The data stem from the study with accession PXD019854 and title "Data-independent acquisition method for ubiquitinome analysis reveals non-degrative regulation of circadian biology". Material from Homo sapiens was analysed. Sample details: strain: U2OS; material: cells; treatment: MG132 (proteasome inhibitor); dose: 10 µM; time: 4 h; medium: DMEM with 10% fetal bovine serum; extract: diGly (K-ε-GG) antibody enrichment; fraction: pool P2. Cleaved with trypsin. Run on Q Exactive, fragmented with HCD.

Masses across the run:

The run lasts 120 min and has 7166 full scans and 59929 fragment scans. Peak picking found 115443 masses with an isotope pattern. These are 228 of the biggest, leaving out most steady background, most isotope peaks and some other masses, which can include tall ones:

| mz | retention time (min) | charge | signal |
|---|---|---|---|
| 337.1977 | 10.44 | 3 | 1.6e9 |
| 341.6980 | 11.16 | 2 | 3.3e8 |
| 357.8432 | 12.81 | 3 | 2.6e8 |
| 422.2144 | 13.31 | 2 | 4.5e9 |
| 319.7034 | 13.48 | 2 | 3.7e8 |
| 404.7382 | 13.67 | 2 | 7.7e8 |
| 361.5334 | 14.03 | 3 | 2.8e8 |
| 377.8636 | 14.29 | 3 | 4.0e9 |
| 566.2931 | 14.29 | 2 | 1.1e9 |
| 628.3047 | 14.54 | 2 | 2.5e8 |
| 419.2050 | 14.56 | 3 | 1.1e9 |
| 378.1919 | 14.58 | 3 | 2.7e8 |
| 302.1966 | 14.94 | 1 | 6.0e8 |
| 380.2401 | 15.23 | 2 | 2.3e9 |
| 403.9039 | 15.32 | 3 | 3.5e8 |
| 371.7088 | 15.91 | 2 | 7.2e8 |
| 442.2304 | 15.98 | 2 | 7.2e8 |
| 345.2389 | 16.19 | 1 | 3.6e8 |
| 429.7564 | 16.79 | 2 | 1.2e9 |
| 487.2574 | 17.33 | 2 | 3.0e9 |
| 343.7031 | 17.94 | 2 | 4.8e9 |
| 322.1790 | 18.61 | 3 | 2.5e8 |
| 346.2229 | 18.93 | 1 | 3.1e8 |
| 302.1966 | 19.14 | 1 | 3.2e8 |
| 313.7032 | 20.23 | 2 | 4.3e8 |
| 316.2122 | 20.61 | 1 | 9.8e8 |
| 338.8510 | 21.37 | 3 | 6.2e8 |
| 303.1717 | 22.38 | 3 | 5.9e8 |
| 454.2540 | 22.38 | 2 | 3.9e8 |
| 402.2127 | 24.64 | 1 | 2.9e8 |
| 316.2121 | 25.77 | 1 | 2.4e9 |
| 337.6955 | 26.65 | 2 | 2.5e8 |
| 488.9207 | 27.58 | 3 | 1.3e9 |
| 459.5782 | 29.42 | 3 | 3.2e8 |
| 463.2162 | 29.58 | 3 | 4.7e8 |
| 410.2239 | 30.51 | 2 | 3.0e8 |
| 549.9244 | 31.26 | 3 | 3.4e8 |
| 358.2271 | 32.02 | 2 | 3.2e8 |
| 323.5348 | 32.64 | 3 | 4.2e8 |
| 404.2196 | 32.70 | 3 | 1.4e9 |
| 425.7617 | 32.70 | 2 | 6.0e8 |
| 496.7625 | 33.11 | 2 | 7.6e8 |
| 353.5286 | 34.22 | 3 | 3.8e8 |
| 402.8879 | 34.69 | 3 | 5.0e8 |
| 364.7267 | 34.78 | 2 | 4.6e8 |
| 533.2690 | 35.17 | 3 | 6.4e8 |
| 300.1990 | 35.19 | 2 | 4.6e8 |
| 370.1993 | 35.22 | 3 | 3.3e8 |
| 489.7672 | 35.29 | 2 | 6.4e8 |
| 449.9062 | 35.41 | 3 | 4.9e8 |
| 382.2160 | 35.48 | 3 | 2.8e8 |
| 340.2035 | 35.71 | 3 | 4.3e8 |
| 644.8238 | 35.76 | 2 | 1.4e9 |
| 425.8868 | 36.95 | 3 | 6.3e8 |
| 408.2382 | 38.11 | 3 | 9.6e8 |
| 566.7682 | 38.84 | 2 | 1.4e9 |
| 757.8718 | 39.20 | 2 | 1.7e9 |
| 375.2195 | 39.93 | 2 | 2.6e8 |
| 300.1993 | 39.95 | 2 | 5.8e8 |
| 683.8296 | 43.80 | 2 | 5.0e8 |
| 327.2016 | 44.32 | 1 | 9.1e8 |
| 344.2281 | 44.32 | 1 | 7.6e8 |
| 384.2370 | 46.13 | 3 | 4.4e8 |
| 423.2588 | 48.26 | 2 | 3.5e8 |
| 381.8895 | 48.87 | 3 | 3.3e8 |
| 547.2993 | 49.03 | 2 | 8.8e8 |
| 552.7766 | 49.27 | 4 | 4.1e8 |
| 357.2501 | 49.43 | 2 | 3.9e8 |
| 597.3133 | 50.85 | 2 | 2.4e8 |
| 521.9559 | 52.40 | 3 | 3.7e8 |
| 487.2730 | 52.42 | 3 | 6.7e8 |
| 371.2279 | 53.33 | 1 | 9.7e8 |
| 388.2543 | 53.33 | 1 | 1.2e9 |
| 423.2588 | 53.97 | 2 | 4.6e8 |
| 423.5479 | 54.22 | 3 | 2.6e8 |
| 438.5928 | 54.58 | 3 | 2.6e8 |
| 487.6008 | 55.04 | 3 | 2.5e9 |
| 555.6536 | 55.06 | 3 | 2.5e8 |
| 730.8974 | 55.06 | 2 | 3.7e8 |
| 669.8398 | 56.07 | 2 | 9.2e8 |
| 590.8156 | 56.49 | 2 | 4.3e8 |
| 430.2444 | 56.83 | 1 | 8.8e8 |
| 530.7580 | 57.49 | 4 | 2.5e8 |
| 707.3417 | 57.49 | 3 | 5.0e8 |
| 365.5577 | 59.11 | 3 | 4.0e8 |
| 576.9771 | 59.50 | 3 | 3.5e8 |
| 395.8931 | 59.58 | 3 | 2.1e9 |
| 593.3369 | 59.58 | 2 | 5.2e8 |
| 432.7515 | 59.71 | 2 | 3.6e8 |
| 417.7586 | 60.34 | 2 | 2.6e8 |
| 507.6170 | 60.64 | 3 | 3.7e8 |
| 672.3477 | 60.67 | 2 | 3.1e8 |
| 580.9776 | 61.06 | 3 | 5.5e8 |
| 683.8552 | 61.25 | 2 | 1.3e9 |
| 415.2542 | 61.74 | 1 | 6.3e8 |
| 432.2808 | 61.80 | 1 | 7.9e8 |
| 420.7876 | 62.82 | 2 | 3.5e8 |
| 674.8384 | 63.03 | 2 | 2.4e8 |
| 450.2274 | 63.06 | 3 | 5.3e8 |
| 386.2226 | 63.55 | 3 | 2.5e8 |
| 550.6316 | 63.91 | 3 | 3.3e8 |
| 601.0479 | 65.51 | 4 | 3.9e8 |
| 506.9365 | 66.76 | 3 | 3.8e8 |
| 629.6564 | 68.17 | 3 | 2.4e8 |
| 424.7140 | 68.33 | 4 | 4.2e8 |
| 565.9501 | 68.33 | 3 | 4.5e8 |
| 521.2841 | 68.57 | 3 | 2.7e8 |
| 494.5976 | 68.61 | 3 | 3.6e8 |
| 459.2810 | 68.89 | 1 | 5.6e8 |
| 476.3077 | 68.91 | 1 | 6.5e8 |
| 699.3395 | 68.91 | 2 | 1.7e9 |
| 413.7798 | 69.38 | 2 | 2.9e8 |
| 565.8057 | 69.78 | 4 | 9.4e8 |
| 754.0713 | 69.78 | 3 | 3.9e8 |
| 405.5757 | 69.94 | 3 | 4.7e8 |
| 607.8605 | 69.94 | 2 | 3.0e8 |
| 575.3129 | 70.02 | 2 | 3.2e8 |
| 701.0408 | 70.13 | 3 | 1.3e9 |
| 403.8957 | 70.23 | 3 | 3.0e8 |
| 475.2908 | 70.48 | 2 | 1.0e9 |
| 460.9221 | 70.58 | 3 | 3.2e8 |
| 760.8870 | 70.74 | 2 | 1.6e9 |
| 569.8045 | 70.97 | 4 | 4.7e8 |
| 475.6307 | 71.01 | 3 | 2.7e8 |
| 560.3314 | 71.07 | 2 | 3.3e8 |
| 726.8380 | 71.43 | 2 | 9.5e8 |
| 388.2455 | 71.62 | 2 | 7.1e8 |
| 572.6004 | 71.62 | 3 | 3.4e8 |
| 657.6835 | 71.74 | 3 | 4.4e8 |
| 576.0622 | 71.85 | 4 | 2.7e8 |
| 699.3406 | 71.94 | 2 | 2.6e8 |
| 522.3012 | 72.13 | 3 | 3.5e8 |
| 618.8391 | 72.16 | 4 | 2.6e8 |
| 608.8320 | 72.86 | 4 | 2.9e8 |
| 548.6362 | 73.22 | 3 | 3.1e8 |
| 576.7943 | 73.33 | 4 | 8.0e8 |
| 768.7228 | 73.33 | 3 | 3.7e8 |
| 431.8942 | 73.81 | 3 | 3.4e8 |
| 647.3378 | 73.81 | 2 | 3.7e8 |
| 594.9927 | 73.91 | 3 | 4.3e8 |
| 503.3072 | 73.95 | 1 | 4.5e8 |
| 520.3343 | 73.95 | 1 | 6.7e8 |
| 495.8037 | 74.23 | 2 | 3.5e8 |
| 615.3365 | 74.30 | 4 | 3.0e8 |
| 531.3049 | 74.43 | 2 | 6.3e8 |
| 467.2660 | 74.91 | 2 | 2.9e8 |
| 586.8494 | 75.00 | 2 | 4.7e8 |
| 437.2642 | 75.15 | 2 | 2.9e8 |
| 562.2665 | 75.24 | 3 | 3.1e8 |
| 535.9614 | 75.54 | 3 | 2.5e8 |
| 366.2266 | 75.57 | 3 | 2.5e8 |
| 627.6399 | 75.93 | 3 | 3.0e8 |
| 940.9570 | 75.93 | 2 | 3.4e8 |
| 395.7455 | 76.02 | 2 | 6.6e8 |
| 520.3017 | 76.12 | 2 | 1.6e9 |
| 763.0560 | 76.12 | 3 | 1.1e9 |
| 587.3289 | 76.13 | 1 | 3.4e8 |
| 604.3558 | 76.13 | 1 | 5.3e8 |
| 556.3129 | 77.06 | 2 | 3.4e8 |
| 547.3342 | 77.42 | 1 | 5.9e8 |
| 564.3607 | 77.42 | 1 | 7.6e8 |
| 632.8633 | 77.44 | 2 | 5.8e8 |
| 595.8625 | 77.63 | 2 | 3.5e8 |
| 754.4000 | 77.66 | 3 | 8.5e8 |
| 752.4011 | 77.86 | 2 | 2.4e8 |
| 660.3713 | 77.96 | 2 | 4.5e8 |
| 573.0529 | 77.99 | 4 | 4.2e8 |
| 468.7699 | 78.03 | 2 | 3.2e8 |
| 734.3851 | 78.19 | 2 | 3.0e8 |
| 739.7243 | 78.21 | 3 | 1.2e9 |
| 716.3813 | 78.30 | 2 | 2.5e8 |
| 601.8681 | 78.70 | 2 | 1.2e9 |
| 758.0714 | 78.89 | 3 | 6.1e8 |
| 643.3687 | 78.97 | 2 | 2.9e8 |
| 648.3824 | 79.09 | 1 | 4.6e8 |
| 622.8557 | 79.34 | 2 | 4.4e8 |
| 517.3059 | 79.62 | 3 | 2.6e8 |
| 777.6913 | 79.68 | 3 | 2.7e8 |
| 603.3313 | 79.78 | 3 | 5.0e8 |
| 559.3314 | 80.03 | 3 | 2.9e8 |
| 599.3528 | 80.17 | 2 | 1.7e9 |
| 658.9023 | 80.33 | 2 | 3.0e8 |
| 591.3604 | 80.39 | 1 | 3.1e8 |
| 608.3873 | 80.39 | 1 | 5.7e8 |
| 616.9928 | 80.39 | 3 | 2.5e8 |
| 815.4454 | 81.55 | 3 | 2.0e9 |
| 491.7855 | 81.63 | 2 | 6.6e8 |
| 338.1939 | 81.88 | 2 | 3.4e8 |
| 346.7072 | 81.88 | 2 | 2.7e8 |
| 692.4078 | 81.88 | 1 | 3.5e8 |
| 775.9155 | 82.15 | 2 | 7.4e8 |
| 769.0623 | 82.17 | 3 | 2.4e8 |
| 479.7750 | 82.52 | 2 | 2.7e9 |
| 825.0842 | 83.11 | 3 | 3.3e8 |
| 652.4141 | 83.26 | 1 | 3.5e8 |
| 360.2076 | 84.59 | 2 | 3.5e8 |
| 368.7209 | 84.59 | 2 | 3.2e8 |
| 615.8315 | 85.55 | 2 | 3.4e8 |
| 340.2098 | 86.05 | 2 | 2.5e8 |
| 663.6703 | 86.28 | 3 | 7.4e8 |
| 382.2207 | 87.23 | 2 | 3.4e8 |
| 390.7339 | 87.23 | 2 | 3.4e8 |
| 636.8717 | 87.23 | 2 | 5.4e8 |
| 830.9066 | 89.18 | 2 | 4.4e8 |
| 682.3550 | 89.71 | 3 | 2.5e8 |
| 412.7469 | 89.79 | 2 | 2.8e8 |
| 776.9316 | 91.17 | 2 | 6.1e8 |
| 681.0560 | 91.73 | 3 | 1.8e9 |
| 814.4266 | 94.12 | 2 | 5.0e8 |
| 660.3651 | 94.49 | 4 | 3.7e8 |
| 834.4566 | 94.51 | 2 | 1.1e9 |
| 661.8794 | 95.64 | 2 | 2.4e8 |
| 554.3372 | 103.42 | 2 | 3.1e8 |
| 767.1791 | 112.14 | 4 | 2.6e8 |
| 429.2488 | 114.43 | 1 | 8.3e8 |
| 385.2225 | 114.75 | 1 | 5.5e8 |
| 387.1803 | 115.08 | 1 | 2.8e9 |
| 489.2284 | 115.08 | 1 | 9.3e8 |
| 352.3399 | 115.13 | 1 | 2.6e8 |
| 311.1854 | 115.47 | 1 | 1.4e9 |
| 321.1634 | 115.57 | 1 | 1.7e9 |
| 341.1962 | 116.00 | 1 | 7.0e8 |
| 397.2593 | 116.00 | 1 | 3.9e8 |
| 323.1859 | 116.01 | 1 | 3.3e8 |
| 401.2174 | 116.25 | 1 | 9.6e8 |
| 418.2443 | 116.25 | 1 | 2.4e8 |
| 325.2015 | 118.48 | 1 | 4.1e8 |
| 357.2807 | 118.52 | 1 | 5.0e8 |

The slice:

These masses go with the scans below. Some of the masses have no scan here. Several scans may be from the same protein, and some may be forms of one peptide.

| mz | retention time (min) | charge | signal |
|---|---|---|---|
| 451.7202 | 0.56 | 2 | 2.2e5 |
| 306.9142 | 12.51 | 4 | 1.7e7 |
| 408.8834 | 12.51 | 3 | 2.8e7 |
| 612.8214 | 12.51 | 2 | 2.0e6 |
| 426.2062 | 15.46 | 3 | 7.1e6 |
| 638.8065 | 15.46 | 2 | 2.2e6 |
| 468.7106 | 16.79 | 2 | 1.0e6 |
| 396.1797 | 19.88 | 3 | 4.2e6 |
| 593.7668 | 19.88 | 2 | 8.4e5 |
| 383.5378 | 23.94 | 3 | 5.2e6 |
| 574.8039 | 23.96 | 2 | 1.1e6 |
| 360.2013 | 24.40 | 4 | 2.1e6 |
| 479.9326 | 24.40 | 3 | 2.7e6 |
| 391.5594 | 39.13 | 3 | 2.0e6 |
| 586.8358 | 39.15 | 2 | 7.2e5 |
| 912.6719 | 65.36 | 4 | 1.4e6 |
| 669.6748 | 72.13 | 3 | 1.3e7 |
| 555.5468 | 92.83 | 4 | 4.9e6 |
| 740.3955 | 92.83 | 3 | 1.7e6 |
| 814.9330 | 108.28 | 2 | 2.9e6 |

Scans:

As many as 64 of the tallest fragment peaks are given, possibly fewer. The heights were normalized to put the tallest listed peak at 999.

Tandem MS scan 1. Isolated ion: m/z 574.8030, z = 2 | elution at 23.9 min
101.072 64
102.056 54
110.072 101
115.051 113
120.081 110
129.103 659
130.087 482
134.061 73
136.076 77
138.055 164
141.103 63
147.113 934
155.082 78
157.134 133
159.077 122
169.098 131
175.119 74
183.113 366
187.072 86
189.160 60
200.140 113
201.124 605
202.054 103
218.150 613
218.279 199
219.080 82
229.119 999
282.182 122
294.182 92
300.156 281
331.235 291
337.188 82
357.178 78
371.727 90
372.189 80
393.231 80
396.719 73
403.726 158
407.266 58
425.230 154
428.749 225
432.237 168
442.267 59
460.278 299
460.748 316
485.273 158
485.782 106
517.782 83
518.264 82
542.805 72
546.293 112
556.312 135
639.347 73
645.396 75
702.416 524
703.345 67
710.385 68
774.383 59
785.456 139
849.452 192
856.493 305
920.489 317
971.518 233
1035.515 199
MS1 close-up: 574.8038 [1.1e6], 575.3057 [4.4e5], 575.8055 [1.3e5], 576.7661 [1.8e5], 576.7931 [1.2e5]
Likeliest peptide: LDAM(+15.99)K(+114.04)ELAK
Reliability: 99%
Not ruled out: n/a
Peaks accounted for:
E immonium	102.06
y1-H2O	129.10
y1-NH3	130.09
y1	147.11
int. DA-CO	159.08
int. DA	187.07
y2-H2O	200.14
a2	201.12
y2	218.15
int. AM(+15.99)	219.08
b2	229.12
b3	300.16
y3	331.24
int. K(+114.04)E	372.19
y6-CH4SO(2+)	393.23
y6(2+)	425.23
y7-CH4SO(2+)	428.75
y4-H2O	442.27
y4	460.28
y7(2+)	460.75
int. K(+114.04)EL	485.27
y8(2+)	518.26
prec-CH4SO(2+)	542.81
int. K(+114.04)ELA	556.31
y5	702.42
y6-CH4SO	785.46
y6	849.45
y7-CH4SO	856.49
y7	920.49
y8-CH4SO	971.52
y8	1035.52

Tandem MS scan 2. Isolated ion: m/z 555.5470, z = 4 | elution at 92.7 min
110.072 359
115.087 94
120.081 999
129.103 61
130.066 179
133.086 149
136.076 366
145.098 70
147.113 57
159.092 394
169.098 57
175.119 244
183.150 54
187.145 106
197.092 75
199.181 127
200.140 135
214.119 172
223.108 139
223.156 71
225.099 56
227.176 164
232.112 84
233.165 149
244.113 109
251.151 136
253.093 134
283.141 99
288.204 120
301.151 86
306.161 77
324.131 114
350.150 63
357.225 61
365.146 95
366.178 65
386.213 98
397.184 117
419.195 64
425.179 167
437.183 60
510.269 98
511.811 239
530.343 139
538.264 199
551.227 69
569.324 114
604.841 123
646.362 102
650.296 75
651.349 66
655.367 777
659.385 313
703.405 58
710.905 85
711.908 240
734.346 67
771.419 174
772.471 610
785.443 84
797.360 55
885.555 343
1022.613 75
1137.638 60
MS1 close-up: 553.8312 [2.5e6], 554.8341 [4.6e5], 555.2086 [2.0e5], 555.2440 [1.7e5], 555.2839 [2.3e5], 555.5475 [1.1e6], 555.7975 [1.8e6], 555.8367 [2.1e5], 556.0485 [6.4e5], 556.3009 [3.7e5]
Likeliest peptide: VNSYWFITADHLIEK(+114.04)LR
Reliability: 99%
Not ruled out: n/a
Peaks accounted for:
H immonium	110.07
F immonium	120.08
Y immonium	136.08
W immonium	159.09
y1	175.12
b2-NH3	197.09
int. LI-CO	199.18
b2	214.12
int. HL-CO	223.16
int. DH-CO	225.10
int. LI	227.18
int. HL	251.15
int. DH	253.09
b3-H2O	283.14
y2	288.20
b3	301.15
int. ADH	324.13
int. YW	350.15
int. NSY	365.15
int. DHL	366.18
int. TADH	425.18
int. SYW	437.18
y7(2+)	511.81
y3	530.34
int. NSYW	551.23
y8(2+)	569.32
y9(2+)	604.84
y10-H2O(2+)	646.36
b5	650.30
y10(2+)	655.37
y4	659.39
y11(2+)	711.91
y5	772.47
y12(2+)	785.44
b6	797.36
y6	885.56
y7	1022.61
y8	1137.64

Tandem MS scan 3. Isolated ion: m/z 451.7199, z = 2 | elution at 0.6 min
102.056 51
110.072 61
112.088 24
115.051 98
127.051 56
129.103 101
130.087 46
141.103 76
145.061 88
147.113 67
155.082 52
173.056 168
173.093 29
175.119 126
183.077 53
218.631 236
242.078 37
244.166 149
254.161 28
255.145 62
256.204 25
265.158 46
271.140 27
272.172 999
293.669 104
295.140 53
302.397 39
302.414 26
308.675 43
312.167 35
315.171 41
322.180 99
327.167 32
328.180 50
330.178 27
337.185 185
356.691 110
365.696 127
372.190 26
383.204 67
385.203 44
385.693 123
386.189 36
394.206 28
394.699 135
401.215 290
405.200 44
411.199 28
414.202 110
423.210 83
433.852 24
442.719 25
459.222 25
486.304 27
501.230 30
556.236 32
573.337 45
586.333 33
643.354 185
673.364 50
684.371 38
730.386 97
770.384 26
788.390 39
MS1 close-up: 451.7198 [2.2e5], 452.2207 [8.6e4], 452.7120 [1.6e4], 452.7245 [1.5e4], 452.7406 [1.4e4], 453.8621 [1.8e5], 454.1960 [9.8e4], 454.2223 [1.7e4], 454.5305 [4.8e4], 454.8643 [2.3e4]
Likeliest peptide: DGSK(+114.04)EPR
Reliability: 95%
Not ruled out: n/a
Peaks accounted for:
E immonium	102.06
R-NH3 immonium	112.09
a2	145.06
b2	173.06
y1	175.12
b3-H2O	242.08
y2-H2O	254.16
y2-NH3	255.15
y2	272.17
int. SK(+114.04)-H2O	312.17
y4(2+)	322.18
int. SK(+114.04)	330.18
y5-H2O(2+)	356.69
y5(2+)	365.70
int. K(+114.04)E	372.19
y3-H2O	383.20
y6-H2O(2+)	385.20
y6-NH3(2+)	385.69
y6(2+)	394.21
y3	401.22
prec-H2O(2+)	442.72
int. SK(+114.04)E	459.22
y4	643.35
y5	730.39
y6-NH3	770.38

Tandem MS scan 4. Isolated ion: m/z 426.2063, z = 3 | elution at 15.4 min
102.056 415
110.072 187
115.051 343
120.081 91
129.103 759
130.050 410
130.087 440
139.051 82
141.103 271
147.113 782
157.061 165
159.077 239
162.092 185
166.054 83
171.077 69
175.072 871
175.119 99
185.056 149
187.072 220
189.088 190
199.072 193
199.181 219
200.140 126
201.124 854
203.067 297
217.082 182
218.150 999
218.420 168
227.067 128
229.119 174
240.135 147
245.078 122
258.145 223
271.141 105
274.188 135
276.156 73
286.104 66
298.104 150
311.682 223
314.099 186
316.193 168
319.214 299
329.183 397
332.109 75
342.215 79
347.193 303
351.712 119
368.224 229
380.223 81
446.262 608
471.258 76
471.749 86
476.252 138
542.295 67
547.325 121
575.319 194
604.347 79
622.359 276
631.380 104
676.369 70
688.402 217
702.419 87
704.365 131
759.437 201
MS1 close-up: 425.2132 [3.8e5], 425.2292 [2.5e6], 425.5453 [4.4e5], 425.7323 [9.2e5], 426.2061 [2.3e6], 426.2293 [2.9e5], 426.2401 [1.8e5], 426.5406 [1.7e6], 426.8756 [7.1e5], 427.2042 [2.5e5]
Likeliest peptide: DSEDAAK(+114.04)VEAK
Reliability: 99%
Not ruled out: n/a
Peaks accounted for:
E immonium	102.06
y1-H2O	129.10
y1-NH3	130.09
y1	147.11
int. DA-CO	159.08
a2	175.07
b2-H2O	185.06
int. DA	187.07
int. SE-CO	189.09
int. SE-H2O	199.07
y2-H2O	200.14
y2-NH3	201.12
b2	203.07
int. SE	217.08
y2	218.15
int. ED-H2O	227.07
int. VE	229.12
int. ED	245.08
b3-H2O	314.10
y3-H2O	329.18
b3	332.11
int. K(+114.04)V	342.22
y3	347.19
y6(2+)	380.22
y4	446.26
int. K(+114.04)VE	471.26
int. AK(+114.04)VE	542.30
y5	688.40
y6	759.44

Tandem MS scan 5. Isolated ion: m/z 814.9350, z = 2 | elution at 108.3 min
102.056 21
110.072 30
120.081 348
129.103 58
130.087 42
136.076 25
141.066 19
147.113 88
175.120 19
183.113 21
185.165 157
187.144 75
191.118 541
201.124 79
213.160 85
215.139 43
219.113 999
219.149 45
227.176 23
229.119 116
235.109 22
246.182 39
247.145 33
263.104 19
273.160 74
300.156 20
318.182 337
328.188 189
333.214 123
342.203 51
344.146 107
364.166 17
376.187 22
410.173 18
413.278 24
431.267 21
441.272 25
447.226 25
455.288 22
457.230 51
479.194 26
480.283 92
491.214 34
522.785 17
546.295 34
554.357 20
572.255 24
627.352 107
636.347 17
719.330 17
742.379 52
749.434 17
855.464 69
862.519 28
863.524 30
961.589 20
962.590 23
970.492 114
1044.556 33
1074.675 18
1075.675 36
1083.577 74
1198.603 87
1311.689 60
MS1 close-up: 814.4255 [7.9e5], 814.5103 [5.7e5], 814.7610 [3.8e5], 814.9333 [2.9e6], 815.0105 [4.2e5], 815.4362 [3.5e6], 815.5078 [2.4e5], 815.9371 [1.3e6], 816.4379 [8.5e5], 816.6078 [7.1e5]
Likeliest peptide: AFVLDIDLDFFSVK
Reliability: 99%
Not ruled out: n/a
Peaks accounted for:
F immonium	120.08
y1-H2O	129.10
y1-NH3	130.09
y1	147.11
a2	191.12
int. LD-CO	201.12
b2	219.11
int. FV-CO	219.15
int. LD	229.12
int. FS	235.11
y2	246.18
int. FV	247.15
int. DF	263.10
b3	318.18
y3	333.21
int. LDI	342.20
int. DID	344.15
int. LDF	376.19
int. DFF	410.17
b4	431.27
int. LDID	457.23
y4	480.28
int. DLDF	491.21
b5	546.30
y5	627.35
y6	742.38
y7	855.46
y8	970.49
y9	1083.58
y10	1198.60
y11	1311.69
Probable co-eluting peptide: LVDLLLVLLFEGRK (2+, m/z 814.51): b2 213.16, b3 328.19, b4 441.27, b5 554.36, y5 636.35, y6 749.43, y7 862.52, y8 961.59, y9 1074.68

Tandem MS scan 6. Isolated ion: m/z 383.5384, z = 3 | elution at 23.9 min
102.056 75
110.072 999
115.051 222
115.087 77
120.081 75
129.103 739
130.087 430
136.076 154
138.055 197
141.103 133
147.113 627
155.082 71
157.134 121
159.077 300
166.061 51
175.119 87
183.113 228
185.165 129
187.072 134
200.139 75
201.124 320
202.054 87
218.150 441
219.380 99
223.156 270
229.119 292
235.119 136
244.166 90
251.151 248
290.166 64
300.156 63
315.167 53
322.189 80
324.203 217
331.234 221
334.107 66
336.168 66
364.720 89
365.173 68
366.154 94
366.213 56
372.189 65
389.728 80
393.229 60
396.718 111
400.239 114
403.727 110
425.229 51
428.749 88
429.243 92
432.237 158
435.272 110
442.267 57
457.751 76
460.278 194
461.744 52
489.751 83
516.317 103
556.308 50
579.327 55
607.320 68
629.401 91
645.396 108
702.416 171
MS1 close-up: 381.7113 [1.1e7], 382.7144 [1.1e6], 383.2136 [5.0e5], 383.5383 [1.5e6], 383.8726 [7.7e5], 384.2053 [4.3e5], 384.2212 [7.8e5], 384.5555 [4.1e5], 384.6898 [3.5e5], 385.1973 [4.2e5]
The same neutral mass as scan 1, at another charge and at about the same time. Recurring here: scan 1's b2, b3, y1, y2, y3, y4, y5 and y6(2+).
Likeliest peptide: LDAM(+15.99)K(+114.04)ELAK
Reliability: 99%
Not ruled out: n/a
Peaks accounted for:
E immonium	102.06
y1-H2O	129.10
y1-NH3	130.09
y1	147.11
y2-H2O	200.14
a2	201.12
y2	218.15
b2	229.12
b3	300.16
y3	331.23
int. DAM(+15.99)	334.11
y6-CH4SO(2+)	393.23
y6(2+)	425.23
y4-H2O	442.27
y4	460.28
int. K(+114.04)ELA	556.31
y5	702.42

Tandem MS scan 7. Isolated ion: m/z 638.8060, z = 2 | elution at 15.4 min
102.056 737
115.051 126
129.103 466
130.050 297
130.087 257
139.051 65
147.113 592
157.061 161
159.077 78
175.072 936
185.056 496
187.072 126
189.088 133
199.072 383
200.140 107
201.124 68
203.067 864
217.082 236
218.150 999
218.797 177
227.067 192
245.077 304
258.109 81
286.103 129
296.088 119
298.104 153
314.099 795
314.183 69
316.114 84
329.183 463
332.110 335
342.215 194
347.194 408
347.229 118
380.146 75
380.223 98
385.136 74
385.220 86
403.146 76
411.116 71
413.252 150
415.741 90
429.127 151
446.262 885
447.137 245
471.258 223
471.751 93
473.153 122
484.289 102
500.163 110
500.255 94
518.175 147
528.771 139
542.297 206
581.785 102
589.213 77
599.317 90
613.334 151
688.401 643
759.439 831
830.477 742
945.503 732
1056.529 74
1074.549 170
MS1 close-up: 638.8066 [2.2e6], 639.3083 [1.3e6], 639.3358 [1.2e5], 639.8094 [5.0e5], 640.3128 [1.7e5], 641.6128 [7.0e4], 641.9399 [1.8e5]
The same neutral mass as scan 4, at another charge and at about the same time. Recurring here: scan 4's b3, y1, y2, y3, y4, y5, y6 and y6(2+).
Likeliest peptide: DSEDAAK(+114.04)VEAK
Reliability: 99%
Not ruled out: n/a
Peaks accounted for:
E immonium	102.06
y1-H2O	129.10
y1-NH3	130.09
y1	147.11
int. DA-CO	159.08
a2	175.07
b2-H2O	185.06
int. DA	187.07
int. SE-CO	189.09
int. SE-H2O	199.07
y2-H2O	200.14
y2-NH3	201.12
b2	203.07
int. SE	217.08
y2	218.15
int. ED-H2O	227.07
int. ED	245.08
int. DAA	258.11
int. EDA-H2O	298.10
b3-H2O	314.10
int. AK(+114.04)	314.18
int. EDA	316.11
y3-H2O	329.18
b3	332.11
int. K(+114.04)V	342.22
y3	347.19
y6(2+)	380.22
int. AAK(+114.04)	385.22
int. SEDA	403.15
int. AK(+114.04)V	413.25
y7(2+)	415.74
b4-H2O	429.13
y4	446.26
b4	447.14
int. K(+114.04)VE	471.26
int. AAK(+114.04)V	484.29
b5-H2O	500.16
b5	518.18
y9-H2O(2+)	528.77
int. AK(+114.04)VE	542.30
b6	589.21
y5	688.40
y6	759.44
y7	830.48
y8	945.50
y9-H2O	1056.53
y9	1074.55

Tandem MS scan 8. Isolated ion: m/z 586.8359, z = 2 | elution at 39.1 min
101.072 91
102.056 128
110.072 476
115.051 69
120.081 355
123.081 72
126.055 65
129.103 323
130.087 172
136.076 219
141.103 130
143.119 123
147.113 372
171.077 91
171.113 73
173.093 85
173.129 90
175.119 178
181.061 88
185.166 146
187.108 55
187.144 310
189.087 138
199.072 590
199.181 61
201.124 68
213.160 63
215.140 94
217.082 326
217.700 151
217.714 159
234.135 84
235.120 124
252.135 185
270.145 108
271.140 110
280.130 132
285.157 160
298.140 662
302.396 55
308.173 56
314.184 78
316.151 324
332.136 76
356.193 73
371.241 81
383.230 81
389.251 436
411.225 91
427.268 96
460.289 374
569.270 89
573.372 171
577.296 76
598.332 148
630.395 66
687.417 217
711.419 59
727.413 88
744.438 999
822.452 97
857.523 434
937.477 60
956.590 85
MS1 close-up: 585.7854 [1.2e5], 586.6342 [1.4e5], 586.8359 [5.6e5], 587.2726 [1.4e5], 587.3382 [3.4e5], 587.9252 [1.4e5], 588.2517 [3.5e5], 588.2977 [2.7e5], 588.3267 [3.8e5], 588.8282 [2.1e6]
Likeliest peptide: ESVLGNLAK(+114.04)K
Reliability: 99%
Not ruled out: n/a
Peaks accounted for:
a1	102.06
y1-H2O	129.10
y1-NH3	130.09
int. LG-CO	143.12
y1	147.11
int. LG	171.11
int. VL-CO	185.17
int. SV	187.11
a2	189.09
b2-H2O	199.07
int. VL	213.16
b2	217.08
int. LGN	285.16
b3-H2O	298.14
int. AK(+114.04)	314.18
b3	316.15
int. GNLA	356.19
y2-H2O	371.24
y2	389.25
b4-H2O	411.23
int. LAK(+114.04)	427.27
y3	460.29
y4	573.37
y5	687.42
y6-NH3	727.41
y6	744.44
y7	857.52
y8	956.59

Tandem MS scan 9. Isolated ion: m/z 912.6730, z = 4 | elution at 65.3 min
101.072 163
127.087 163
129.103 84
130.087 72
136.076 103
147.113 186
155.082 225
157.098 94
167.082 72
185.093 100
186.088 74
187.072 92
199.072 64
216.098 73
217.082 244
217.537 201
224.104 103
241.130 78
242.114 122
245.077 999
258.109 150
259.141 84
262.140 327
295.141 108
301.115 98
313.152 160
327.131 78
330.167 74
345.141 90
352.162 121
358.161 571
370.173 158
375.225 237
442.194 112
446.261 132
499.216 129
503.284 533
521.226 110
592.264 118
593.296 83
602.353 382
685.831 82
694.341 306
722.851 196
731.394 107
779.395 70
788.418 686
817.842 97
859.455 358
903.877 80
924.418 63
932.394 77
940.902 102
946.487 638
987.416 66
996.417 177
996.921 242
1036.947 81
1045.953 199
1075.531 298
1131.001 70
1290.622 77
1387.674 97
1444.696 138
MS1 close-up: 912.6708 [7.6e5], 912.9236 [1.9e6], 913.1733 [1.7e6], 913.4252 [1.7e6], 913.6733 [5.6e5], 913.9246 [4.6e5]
Likeliest peptide: DEIYANC(+57.02)HK(+114.04)M(+15.99)LGEDGQVIGPSQESAGEVGALDK
Reliability: 99%
Not ruled out: n/a
Peaks accounted for:
Q immonium	101.07
int. GP-CO	127.09
y1-H2O	129.10
y1-NH3	130.09
Y immonium	136.08
y1	147.11
int. GP	155.08
int. VG	157.10
int. PS-H2O	167.08
int. PS	185.09
int. AN	186.09
int. GE	187.07
int. SQ	216.10
a2	217.08
int. GPS-H2O	224.10
int. GPS	242.11
b2	245.08
int. QE	258.11
y2	262.14
int. PSQ-H2O	295.14
int. DGQ	301.12
int. PSQ	313.15
int. SQE-H2O	327.13
a3	330.17
int. SQE	345.14
b3	358.16
int. GPSQ	370.17
y3	375.23
int. PSQE	442.19
y4	446.26
y5	503.28
b4	521.23
b5	592.26
y12-H2O(2+)	593.30
y6	602.35
y14-NH3(2+)	685.83
y14(2+)	694.34
y15(2+)	722.85
y7	731.39
y16(2+)	779.40
y8	788.42
y9	859.46
b14(2+)	903.88
b15(2+)	932.39
y10	946.49
b16-H2O(2+)	987.42
b16(2+)	996.42
b16(2+) iso1	996.92
b17-H2O(2+)	1036.95
b17(2+)	1045.95
y11	1075.53
b19(2+)	1131.00
y13	1290.62
y14	1387.67
y15	1444.70

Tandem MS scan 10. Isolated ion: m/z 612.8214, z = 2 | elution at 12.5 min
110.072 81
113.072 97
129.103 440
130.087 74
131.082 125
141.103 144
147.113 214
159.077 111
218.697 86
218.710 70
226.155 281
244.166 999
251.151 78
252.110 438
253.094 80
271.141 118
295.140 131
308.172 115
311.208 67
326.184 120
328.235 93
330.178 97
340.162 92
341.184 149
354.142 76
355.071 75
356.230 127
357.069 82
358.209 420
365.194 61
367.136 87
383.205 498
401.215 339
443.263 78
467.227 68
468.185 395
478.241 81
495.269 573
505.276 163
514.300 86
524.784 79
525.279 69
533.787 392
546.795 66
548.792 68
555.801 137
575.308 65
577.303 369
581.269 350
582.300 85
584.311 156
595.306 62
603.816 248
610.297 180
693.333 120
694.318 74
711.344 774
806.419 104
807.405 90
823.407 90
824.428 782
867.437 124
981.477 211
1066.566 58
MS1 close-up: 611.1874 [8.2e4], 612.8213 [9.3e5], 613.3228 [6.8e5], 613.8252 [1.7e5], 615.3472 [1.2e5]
Likeliest peptide: ASK(+114.04)LTDHNPK
Reliability: 99%
Not ruled out: n/a
Peaks accounted for:
H immonium	110.07
y1-H2O	129.10
y1-NH3	130.09
a2	131.08
y1	147.11
b2	159.08
y2-H2O	226.16
y2	244.17
int. HN	252.11
int. DH	253.09
int. K(+114.04)L-CO	328.24
int. SK(+114.04)	330.18
y3-NH3	341.18
int. TDH	354.14
int. K(+114.04)L	356.23
y3	358.21
int. DHN	367.14
b3-H2O	383.21
b3	401.22
int. SK(+114.04)L	443.26
int. LTDH	467.23
int. TDHN	468.19
y4-NH3	478.24
y4	495.27
b4	514.30
y8-H2O(2+)	524.78
y8-NH3(2+)	525.28
y8(2+)	533.79
y9(2+)	577.30
prec-H2O(2+)	603.82
y5	610.30
y6-H2O	693.33
y6-NH3	694.32
y6	711.34
y7-H2O	806.42
y7-NH3	807.41
y7	824.43
b7	867.44
b8	981.48
y8	1066.57

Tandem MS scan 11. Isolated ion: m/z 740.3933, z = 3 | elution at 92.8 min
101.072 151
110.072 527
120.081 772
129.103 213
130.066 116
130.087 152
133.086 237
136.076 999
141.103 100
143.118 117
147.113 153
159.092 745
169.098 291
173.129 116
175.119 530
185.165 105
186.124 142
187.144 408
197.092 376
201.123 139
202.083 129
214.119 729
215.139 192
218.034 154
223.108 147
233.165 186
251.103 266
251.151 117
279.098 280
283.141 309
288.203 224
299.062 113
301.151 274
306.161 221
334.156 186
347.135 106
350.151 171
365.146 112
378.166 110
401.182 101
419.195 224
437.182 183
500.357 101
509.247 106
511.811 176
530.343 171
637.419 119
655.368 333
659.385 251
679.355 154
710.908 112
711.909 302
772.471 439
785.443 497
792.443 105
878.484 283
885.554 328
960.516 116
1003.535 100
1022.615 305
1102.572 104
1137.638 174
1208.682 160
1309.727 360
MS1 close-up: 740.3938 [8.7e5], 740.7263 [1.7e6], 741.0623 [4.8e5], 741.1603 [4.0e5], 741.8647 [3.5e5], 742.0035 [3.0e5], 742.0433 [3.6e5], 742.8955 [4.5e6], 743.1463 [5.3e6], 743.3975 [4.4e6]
Same neutral mass as scan 2, in a different charge state and at about the same time. Recurring here: that scan's y5, y6, y7, y7(2+), y8, y10(2+), y11(2+) and y12(2+).
Likeliest peptide: VNSYWFITADHLIEK(+114.04)LR
Reliability: 99%
Not ruled out: n/a
Peaks accounted for:
H immonium	110.07
F immonium	120.08
Y immonium	136.08
W immonium	159.09
y1	175.12
a2	186.12
int. IT-CO	187.14
b2-NH3	197.09
int. NS	202.08
b2	214.12
int. IT	215.14
int. SY-CO	223.11
int. SY	251.10
int. HL	251.15
b3-H2O	283.14
y2	288.20
b3	301.15
int. WF-CO	306.16
int. WF	334.16
int. NSY-H2O	347.14
int. YW	350.15
int. NSY	365.15
int. SYW	437.18
y7(2+)	511.81
y3	530.34
y10(2+)	655.37
y4	659.39
y11(2+)	711.91
y5	772.47
y12(2+)	785.44
y13(2+)	878.48
y6	885.55
y15(2+)	1003.54
y7	1022.62
y8	1137.64
y9	1208.68
y10	1309.73

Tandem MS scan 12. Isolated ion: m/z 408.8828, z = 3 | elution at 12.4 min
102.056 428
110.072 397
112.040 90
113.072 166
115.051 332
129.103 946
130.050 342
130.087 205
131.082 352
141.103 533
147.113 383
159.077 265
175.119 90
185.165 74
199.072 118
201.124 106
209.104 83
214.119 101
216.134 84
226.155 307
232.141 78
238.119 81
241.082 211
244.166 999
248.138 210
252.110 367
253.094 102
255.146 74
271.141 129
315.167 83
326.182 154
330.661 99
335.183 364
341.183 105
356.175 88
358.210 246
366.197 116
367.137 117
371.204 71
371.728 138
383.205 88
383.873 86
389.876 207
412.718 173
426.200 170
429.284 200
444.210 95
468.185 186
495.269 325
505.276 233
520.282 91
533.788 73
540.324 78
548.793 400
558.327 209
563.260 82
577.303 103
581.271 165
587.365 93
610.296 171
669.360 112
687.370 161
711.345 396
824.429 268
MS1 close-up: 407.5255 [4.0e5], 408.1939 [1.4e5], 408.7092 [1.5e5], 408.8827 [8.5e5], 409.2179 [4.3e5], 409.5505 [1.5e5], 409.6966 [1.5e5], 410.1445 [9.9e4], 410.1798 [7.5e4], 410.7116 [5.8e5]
Same neutral mass as scan 10, in a different charge state and at about the same time. Shared peaks include scan 10's y2, y3, y4, y5, y6, y7, y8(2+) and y9(2+).
Likeliest peptide: ASK(+114.04)LTDHNPK
Reliability: 99%
Not ruled out: n/a
Peaks accounted for:
H immonium	110.07
y1-H2O	129.10
y1-NH3	130.09
a2	131.08
y1	147.11
b2	159.08
y2-H2O	226.16
y2	244.17
y4(2+)	248.14
y3-NH3	341.18
y6(2+)	356.18
y3	358.21
int. DHN	367.14
b3-H2O	383.21
y7(2+)	412.72
int. TDHN	468.19
y4	495.27
y8(2+)	533.79
y9(2+)	577.30
y5	610.30
y6	711.35
y7	824.43

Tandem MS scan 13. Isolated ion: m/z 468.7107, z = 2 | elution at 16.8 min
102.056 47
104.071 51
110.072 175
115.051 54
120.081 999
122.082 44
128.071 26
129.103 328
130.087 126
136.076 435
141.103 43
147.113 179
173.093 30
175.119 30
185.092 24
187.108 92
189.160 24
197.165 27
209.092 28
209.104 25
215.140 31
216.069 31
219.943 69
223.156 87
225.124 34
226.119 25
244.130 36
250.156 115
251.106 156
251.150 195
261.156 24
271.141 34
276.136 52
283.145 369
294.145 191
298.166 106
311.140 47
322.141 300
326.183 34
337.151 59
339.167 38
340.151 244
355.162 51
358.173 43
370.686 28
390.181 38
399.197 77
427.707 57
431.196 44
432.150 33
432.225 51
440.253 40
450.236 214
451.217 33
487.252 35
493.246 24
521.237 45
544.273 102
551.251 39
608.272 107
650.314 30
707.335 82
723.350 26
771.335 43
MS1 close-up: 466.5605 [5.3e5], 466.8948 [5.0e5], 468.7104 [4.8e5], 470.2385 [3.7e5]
Likeliest peptide: no confident match

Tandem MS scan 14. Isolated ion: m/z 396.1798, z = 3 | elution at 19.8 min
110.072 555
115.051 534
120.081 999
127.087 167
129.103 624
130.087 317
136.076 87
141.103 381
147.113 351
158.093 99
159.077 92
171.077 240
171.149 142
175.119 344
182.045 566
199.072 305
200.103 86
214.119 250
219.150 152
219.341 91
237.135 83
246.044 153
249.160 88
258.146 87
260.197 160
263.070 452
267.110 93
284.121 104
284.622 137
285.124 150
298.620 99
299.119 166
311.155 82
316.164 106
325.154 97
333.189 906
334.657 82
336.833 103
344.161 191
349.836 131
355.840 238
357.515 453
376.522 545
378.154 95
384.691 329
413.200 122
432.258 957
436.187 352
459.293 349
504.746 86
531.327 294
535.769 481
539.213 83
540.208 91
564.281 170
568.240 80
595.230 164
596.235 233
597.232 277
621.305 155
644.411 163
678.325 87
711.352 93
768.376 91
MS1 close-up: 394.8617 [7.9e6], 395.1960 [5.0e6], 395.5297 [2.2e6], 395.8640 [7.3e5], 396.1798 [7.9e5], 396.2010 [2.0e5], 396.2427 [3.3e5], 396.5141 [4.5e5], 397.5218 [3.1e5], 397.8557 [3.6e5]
Likeliest peptide: DM(+15.99)VFK(+114.04)C(+57.02)EK
Reliability: 99%
Not ruled out: n/a
Peaks accounted for:
F immonium	120.08
y1-H2O	129.10
y1-NH3	130.09
y1	147.11
b2-CH4SO	199.07
y2-H2O	258.15
b2	263.07
y5(2+)	413.20
y3	436.19
y4	678.33

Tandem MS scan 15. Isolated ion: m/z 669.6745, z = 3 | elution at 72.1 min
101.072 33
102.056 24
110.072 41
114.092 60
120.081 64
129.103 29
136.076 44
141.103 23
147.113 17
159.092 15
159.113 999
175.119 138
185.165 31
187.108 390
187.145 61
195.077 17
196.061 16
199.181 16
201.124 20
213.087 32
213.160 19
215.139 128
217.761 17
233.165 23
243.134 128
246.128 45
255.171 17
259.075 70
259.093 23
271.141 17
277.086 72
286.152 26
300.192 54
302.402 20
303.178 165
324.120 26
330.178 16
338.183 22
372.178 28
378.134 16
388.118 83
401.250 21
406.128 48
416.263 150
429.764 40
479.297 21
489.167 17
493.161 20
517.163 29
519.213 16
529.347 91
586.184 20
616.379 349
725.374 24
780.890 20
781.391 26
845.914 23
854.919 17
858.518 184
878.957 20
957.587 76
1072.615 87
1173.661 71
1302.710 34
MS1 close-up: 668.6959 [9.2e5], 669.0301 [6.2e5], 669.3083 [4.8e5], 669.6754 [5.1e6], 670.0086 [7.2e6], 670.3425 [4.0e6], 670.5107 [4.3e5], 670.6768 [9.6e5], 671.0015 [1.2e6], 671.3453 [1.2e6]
Likeliest peptide: SVLEEM(+15.99)ETDVK(+114.04)SLIQR
Reliability: 99%
Not ruled out: n/a
Peaks accounted for:
Q immonium	101.07
E immonium	102.06
a2	159.11
y1	175.12
int. VL-CO	185.17
b2	187.11
int. SL	201.12
int. VL	213.16
int. LE-CO	215.14
int. LE	243.13
int. EM(+15.99)-H2O	259.08
int. EE	259.09
int. EM(+15.99)	277.09
y2-NH3	286.15
b3	300.19
y2	303.18
int. K(+114.04)S	330.18
int. LEE	372.18
int. M(+15.99)ET	378.13
int. EEM(+15.99)-H2O	388.12
int. EEM(+15.99)	406.13
y3	416.26
y6(2+)	429.76
y7(2+)	479.30
int. M(+15.99)ETD	493.16
int. LEEM(+15.99)	519.21
y4	529.35
y5	616.38
y11(2+)	725.37
y12-H2O(2+)	780.89
y12-H2O(2+) iso1	781.39
y6	858.52
y7	957.59
y8	1072.62
y9	1173.66
y10	1302.71

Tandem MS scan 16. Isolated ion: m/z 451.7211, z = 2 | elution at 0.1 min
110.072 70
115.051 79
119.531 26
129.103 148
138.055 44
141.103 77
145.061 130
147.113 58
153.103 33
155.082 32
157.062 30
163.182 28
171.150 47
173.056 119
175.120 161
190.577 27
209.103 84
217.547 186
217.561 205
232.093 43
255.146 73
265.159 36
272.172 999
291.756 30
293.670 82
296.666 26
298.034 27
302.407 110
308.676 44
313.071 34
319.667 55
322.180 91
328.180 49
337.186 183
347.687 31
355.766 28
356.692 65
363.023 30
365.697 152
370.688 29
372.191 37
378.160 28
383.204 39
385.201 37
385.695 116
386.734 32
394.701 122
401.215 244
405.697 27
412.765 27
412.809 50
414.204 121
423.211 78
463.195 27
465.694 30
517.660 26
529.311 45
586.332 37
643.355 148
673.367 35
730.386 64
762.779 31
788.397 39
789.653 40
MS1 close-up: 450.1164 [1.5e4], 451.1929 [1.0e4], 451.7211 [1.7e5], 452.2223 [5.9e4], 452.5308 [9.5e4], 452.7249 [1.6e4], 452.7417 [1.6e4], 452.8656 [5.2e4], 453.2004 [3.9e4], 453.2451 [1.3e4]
The same precursor as scan 3. Shared peaks include scan 3's b2, y1, y2, y3, y4, y4(2+), y5 and y5(2+).
Likeliest peptide: DGSK(+114.04)EPR
Reliability: 85%
Not ruled out: n/a
Peaks accounted for:
a2	145.06
b2	173.06
y1	175.12
a3	232.09
y2-NH3	255.15
y2	272.17
y4(2+)	322.18
y5-H2O(2+)	356.69
y5(2+)	365.70
int. K(+114.04)E	372.19
y3-H2O	383.20
y6-H2O(2+)	385.20
y6-NH3(2+)	385.70
y3	401.22
y4	643.36
y5	730.39

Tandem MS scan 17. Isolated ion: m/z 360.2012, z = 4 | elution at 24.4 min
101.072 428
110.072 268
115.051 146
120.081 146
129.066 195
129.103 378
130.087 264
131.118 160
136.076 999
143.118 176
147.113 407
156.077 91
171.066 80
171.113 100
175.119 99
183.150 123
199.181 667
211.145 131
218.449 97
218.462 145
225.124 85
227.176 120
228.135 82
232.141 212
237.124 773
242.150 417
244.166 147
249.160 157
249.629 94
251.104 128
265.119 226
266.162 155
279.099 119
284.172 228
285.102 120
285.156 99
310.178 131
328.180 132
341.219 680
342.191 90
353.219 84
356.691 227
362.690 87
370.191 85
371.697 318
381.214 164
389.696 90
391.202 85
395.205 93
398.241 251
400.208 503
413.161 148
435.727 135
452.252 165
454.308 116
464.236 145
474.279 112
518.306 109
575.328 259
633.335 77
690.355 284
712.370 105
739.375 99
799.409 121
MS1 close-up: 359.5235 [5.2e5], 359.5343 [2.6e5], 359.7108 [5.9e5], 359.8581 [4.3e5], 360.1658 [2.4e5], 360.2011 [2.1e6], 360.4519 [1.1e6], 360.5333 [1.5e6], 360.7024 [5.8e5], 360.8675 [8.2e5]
Likeliest peptide: IQVGLGASGK(+114.04)EHK
Reliability: 99%
Not ruled out: n/a
Peaks accounted for:
Q immonium	101.07
H immonium	110.07
y1-H2O	129.10
y1-NH3	130.09
y1	147.11
b2-NH3	225.12
int. GLG	228.14
b2	242.15
y2-H2O	266.16
y2	284.17
int. QVG	285.16
y4(2+)	328.18
b3	341.22
y5(2+)	356.69
b4-NH3	381.21
y6-H2O(2+)	391.20
y3-H2O	395.21
b4	398.24
y6(2+)	400.21
y7(2+)	435.73
y8(2+)	464.24
y5	712.37
y6	799.41

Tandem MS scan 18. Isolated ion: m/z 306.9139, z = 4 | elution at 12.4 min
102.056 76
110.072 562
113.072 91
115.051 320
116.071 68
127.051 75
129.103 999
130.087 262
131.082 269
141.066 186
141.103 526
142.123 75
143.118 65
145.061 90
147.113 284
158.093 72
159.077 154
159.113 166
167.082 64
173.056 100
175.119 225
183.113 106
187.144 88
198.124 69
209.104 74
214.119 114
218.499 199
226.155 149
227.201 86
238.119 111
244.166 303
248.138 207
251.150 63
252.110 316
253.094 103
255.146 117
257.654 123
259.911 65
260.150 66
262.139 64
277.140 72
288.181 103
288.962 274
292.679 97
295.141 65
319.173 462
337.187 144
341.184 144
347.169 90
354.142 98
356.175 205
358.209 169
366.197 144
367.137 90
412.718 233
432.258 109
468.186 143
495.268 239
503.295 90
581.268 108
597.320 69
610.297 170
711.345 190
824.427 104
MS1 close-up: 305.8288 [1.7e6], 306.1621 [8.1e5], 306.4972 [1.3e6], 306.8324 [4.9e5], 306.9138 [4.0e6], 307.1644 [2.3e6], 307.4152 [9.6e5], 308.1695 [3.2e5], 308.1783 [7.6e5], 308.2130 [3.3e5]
Same neutral mass as scan 12, in a different charge state and at about the same time. The peaks in common include scan 12's y3, y4, y4(2+), y5, y6, y6(2+), y7 and y7(2+).
Likeliest peptide: ASK(+114.04)LTDHNPK
Reliability: 99%
Not ruled out: n/a
Peaks accounted for:
H immonium	110.07
y1-H2O	129.10
y1-NH3	130.09
a2	131.08
b2-H2O	141.07
y1	147.11
b2	159.08
y2-H2O	226.16
y2	244.17
y4(2+)	248.14
b4(2+)	257.65
y3-NH3	341.18
y6-H2O(2+)	347.17
int. TDH	354.14
y6(2+)	356.18
y3	358.21
int. DHN	367.14
y7(2+)	412.72
int. TDHN	468.19
y4	495.27
y5	610.30
y6	711.35
y7	824.43

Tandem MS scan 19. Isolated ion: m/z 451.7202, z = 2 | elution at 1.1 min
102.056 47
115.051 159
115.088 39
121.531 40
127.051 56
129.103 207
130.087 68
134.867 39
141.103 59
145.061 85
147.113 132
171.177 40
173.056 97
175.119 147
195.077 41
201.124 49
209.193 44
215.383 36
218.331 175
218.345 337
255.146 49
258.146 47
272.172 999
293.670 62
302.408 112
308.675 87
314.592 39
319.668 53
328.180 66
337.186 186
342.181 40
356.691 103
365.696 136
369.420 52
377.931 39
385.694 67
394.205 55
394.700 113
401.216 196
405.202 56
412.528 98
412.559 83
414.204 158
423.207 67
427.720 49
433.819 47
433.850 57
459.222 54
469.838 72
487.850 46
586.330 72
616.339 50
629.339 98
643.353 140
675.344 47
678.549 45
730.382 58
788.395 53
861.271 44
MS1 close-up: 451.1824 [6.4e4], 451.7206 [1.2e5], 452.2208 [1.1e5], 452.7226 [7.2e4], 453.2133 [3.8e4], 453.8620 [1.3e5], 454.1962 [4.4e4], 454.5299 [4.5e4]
Same precursor as scan 3. Shared peaks include scan 3's b2, y1, y2, y3, y4, y5, y5(2+) and y6(2+).
Likeliest peptide: DGSK(+114.04)EPR
Reliability: 95%
Not ruled out: n/a
Peaks accounted for:
E immonium	102.06
a2	145.06
b2	173.06
y1	175.12
y2-NH3	255.15
y2	272.17
y5-H2O(2+)	356.69
y5(2+)	365.70
y6-NH3(2+)	385.69
y6(2+)	394.21
y3	401.22
int. SK(+114.04)E	459.22
y4	643.35
y5	730.38

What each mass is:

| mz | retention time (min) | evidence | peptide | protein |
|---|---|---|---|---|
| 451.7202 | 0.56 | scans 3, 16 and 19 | DGSK(+114.04)EPR | CUL7 |
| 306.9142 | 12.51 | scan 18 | ASK(+114.04)LTDHNPK | CUL7 (or a close relative) |
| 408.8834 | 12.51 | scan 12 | ASK(+114.04)LTDHNPK | CUL7 (or a close relative) |
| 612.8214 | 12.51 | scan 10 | ASK(+114.04)LTDHNPK | CUL7 (or a close relative) |
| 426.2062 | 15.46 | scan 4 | DSEDAAK(+114.04)VEAK | CUL7 |
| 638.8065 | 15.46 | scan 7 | DSEDAAK(+114.04)VEAK | CUL7 |
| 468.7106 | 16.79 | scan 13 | not assigned | - |
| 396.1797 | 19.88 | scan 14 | DM(+15.99)VFK(+114.04)C(+57.02)EK | CUL7 |
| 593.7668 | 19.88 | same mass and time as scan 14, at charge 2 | DM(+15.99)VFK(+114.04)C(+57.02)EK | CUL7 |
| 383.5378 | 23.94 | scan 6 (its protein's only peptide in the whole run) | LDAM(+15.99)K(+114.04)ELAK | ELMO2 (rests on one peptide) |
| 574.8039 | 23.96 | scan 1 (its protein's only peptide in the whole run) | LDAM(+15.99)K(+114.04)ELAK | ELMO2 (rests on one peptide) |
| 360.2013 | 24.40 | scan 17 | IQVGLGASGK(+114.04)EHK | CUL7 |
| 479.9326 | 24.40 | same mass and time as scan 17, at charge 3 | IQVGLGASGK(+114.04)EHK | CUL7 |
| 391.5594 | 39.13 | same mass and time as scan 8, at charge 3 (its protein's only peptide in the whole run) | ESVLGNLAK(+114.04)K | GPT2 (rests on one peptide) |
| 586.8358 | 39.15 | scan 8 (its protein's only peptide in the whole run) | ESVLGNLAK(+114.04)K | GPT2 (rests on one peptide) |
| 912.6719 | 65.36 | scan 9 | DEIYANC(+57.02)HK(+114.04)M(+15.99)LGEDGQVIGPSQESAGEVGALDK | CUL7 |
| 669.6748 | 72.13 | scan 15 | SVLEEM(+15.99)ETDVK(+114.04)SLIQR | CUL7 |
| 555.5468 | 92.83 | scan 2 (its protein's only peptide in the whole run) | VNSYWFITADHLIEK(+114.04)LR | HINT3 (rests on one peptide) |
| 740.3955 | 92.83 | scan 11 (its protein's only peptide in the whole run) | VNSYWFITADHLIEK(+114.04)LR | HINT3 (rests on one peptide) |
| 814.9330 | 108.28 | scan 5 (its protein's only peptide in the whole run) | AFVLDIDLDFFSVK | C5orf22 (rests on one peptide) |

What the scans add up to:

- Scans 3, 4, 7, 9, 10, 12, 14, 15, 16, 17, 18 and 19: 7 peptides of Cullin-7 (CUL7, Q14999). These scans cover residues 72-120, 600-610, 774-781, 853-862, 1340-1352 and 1529-1535 of its 1698 residues. 1 of the peptides could also come from a close relative.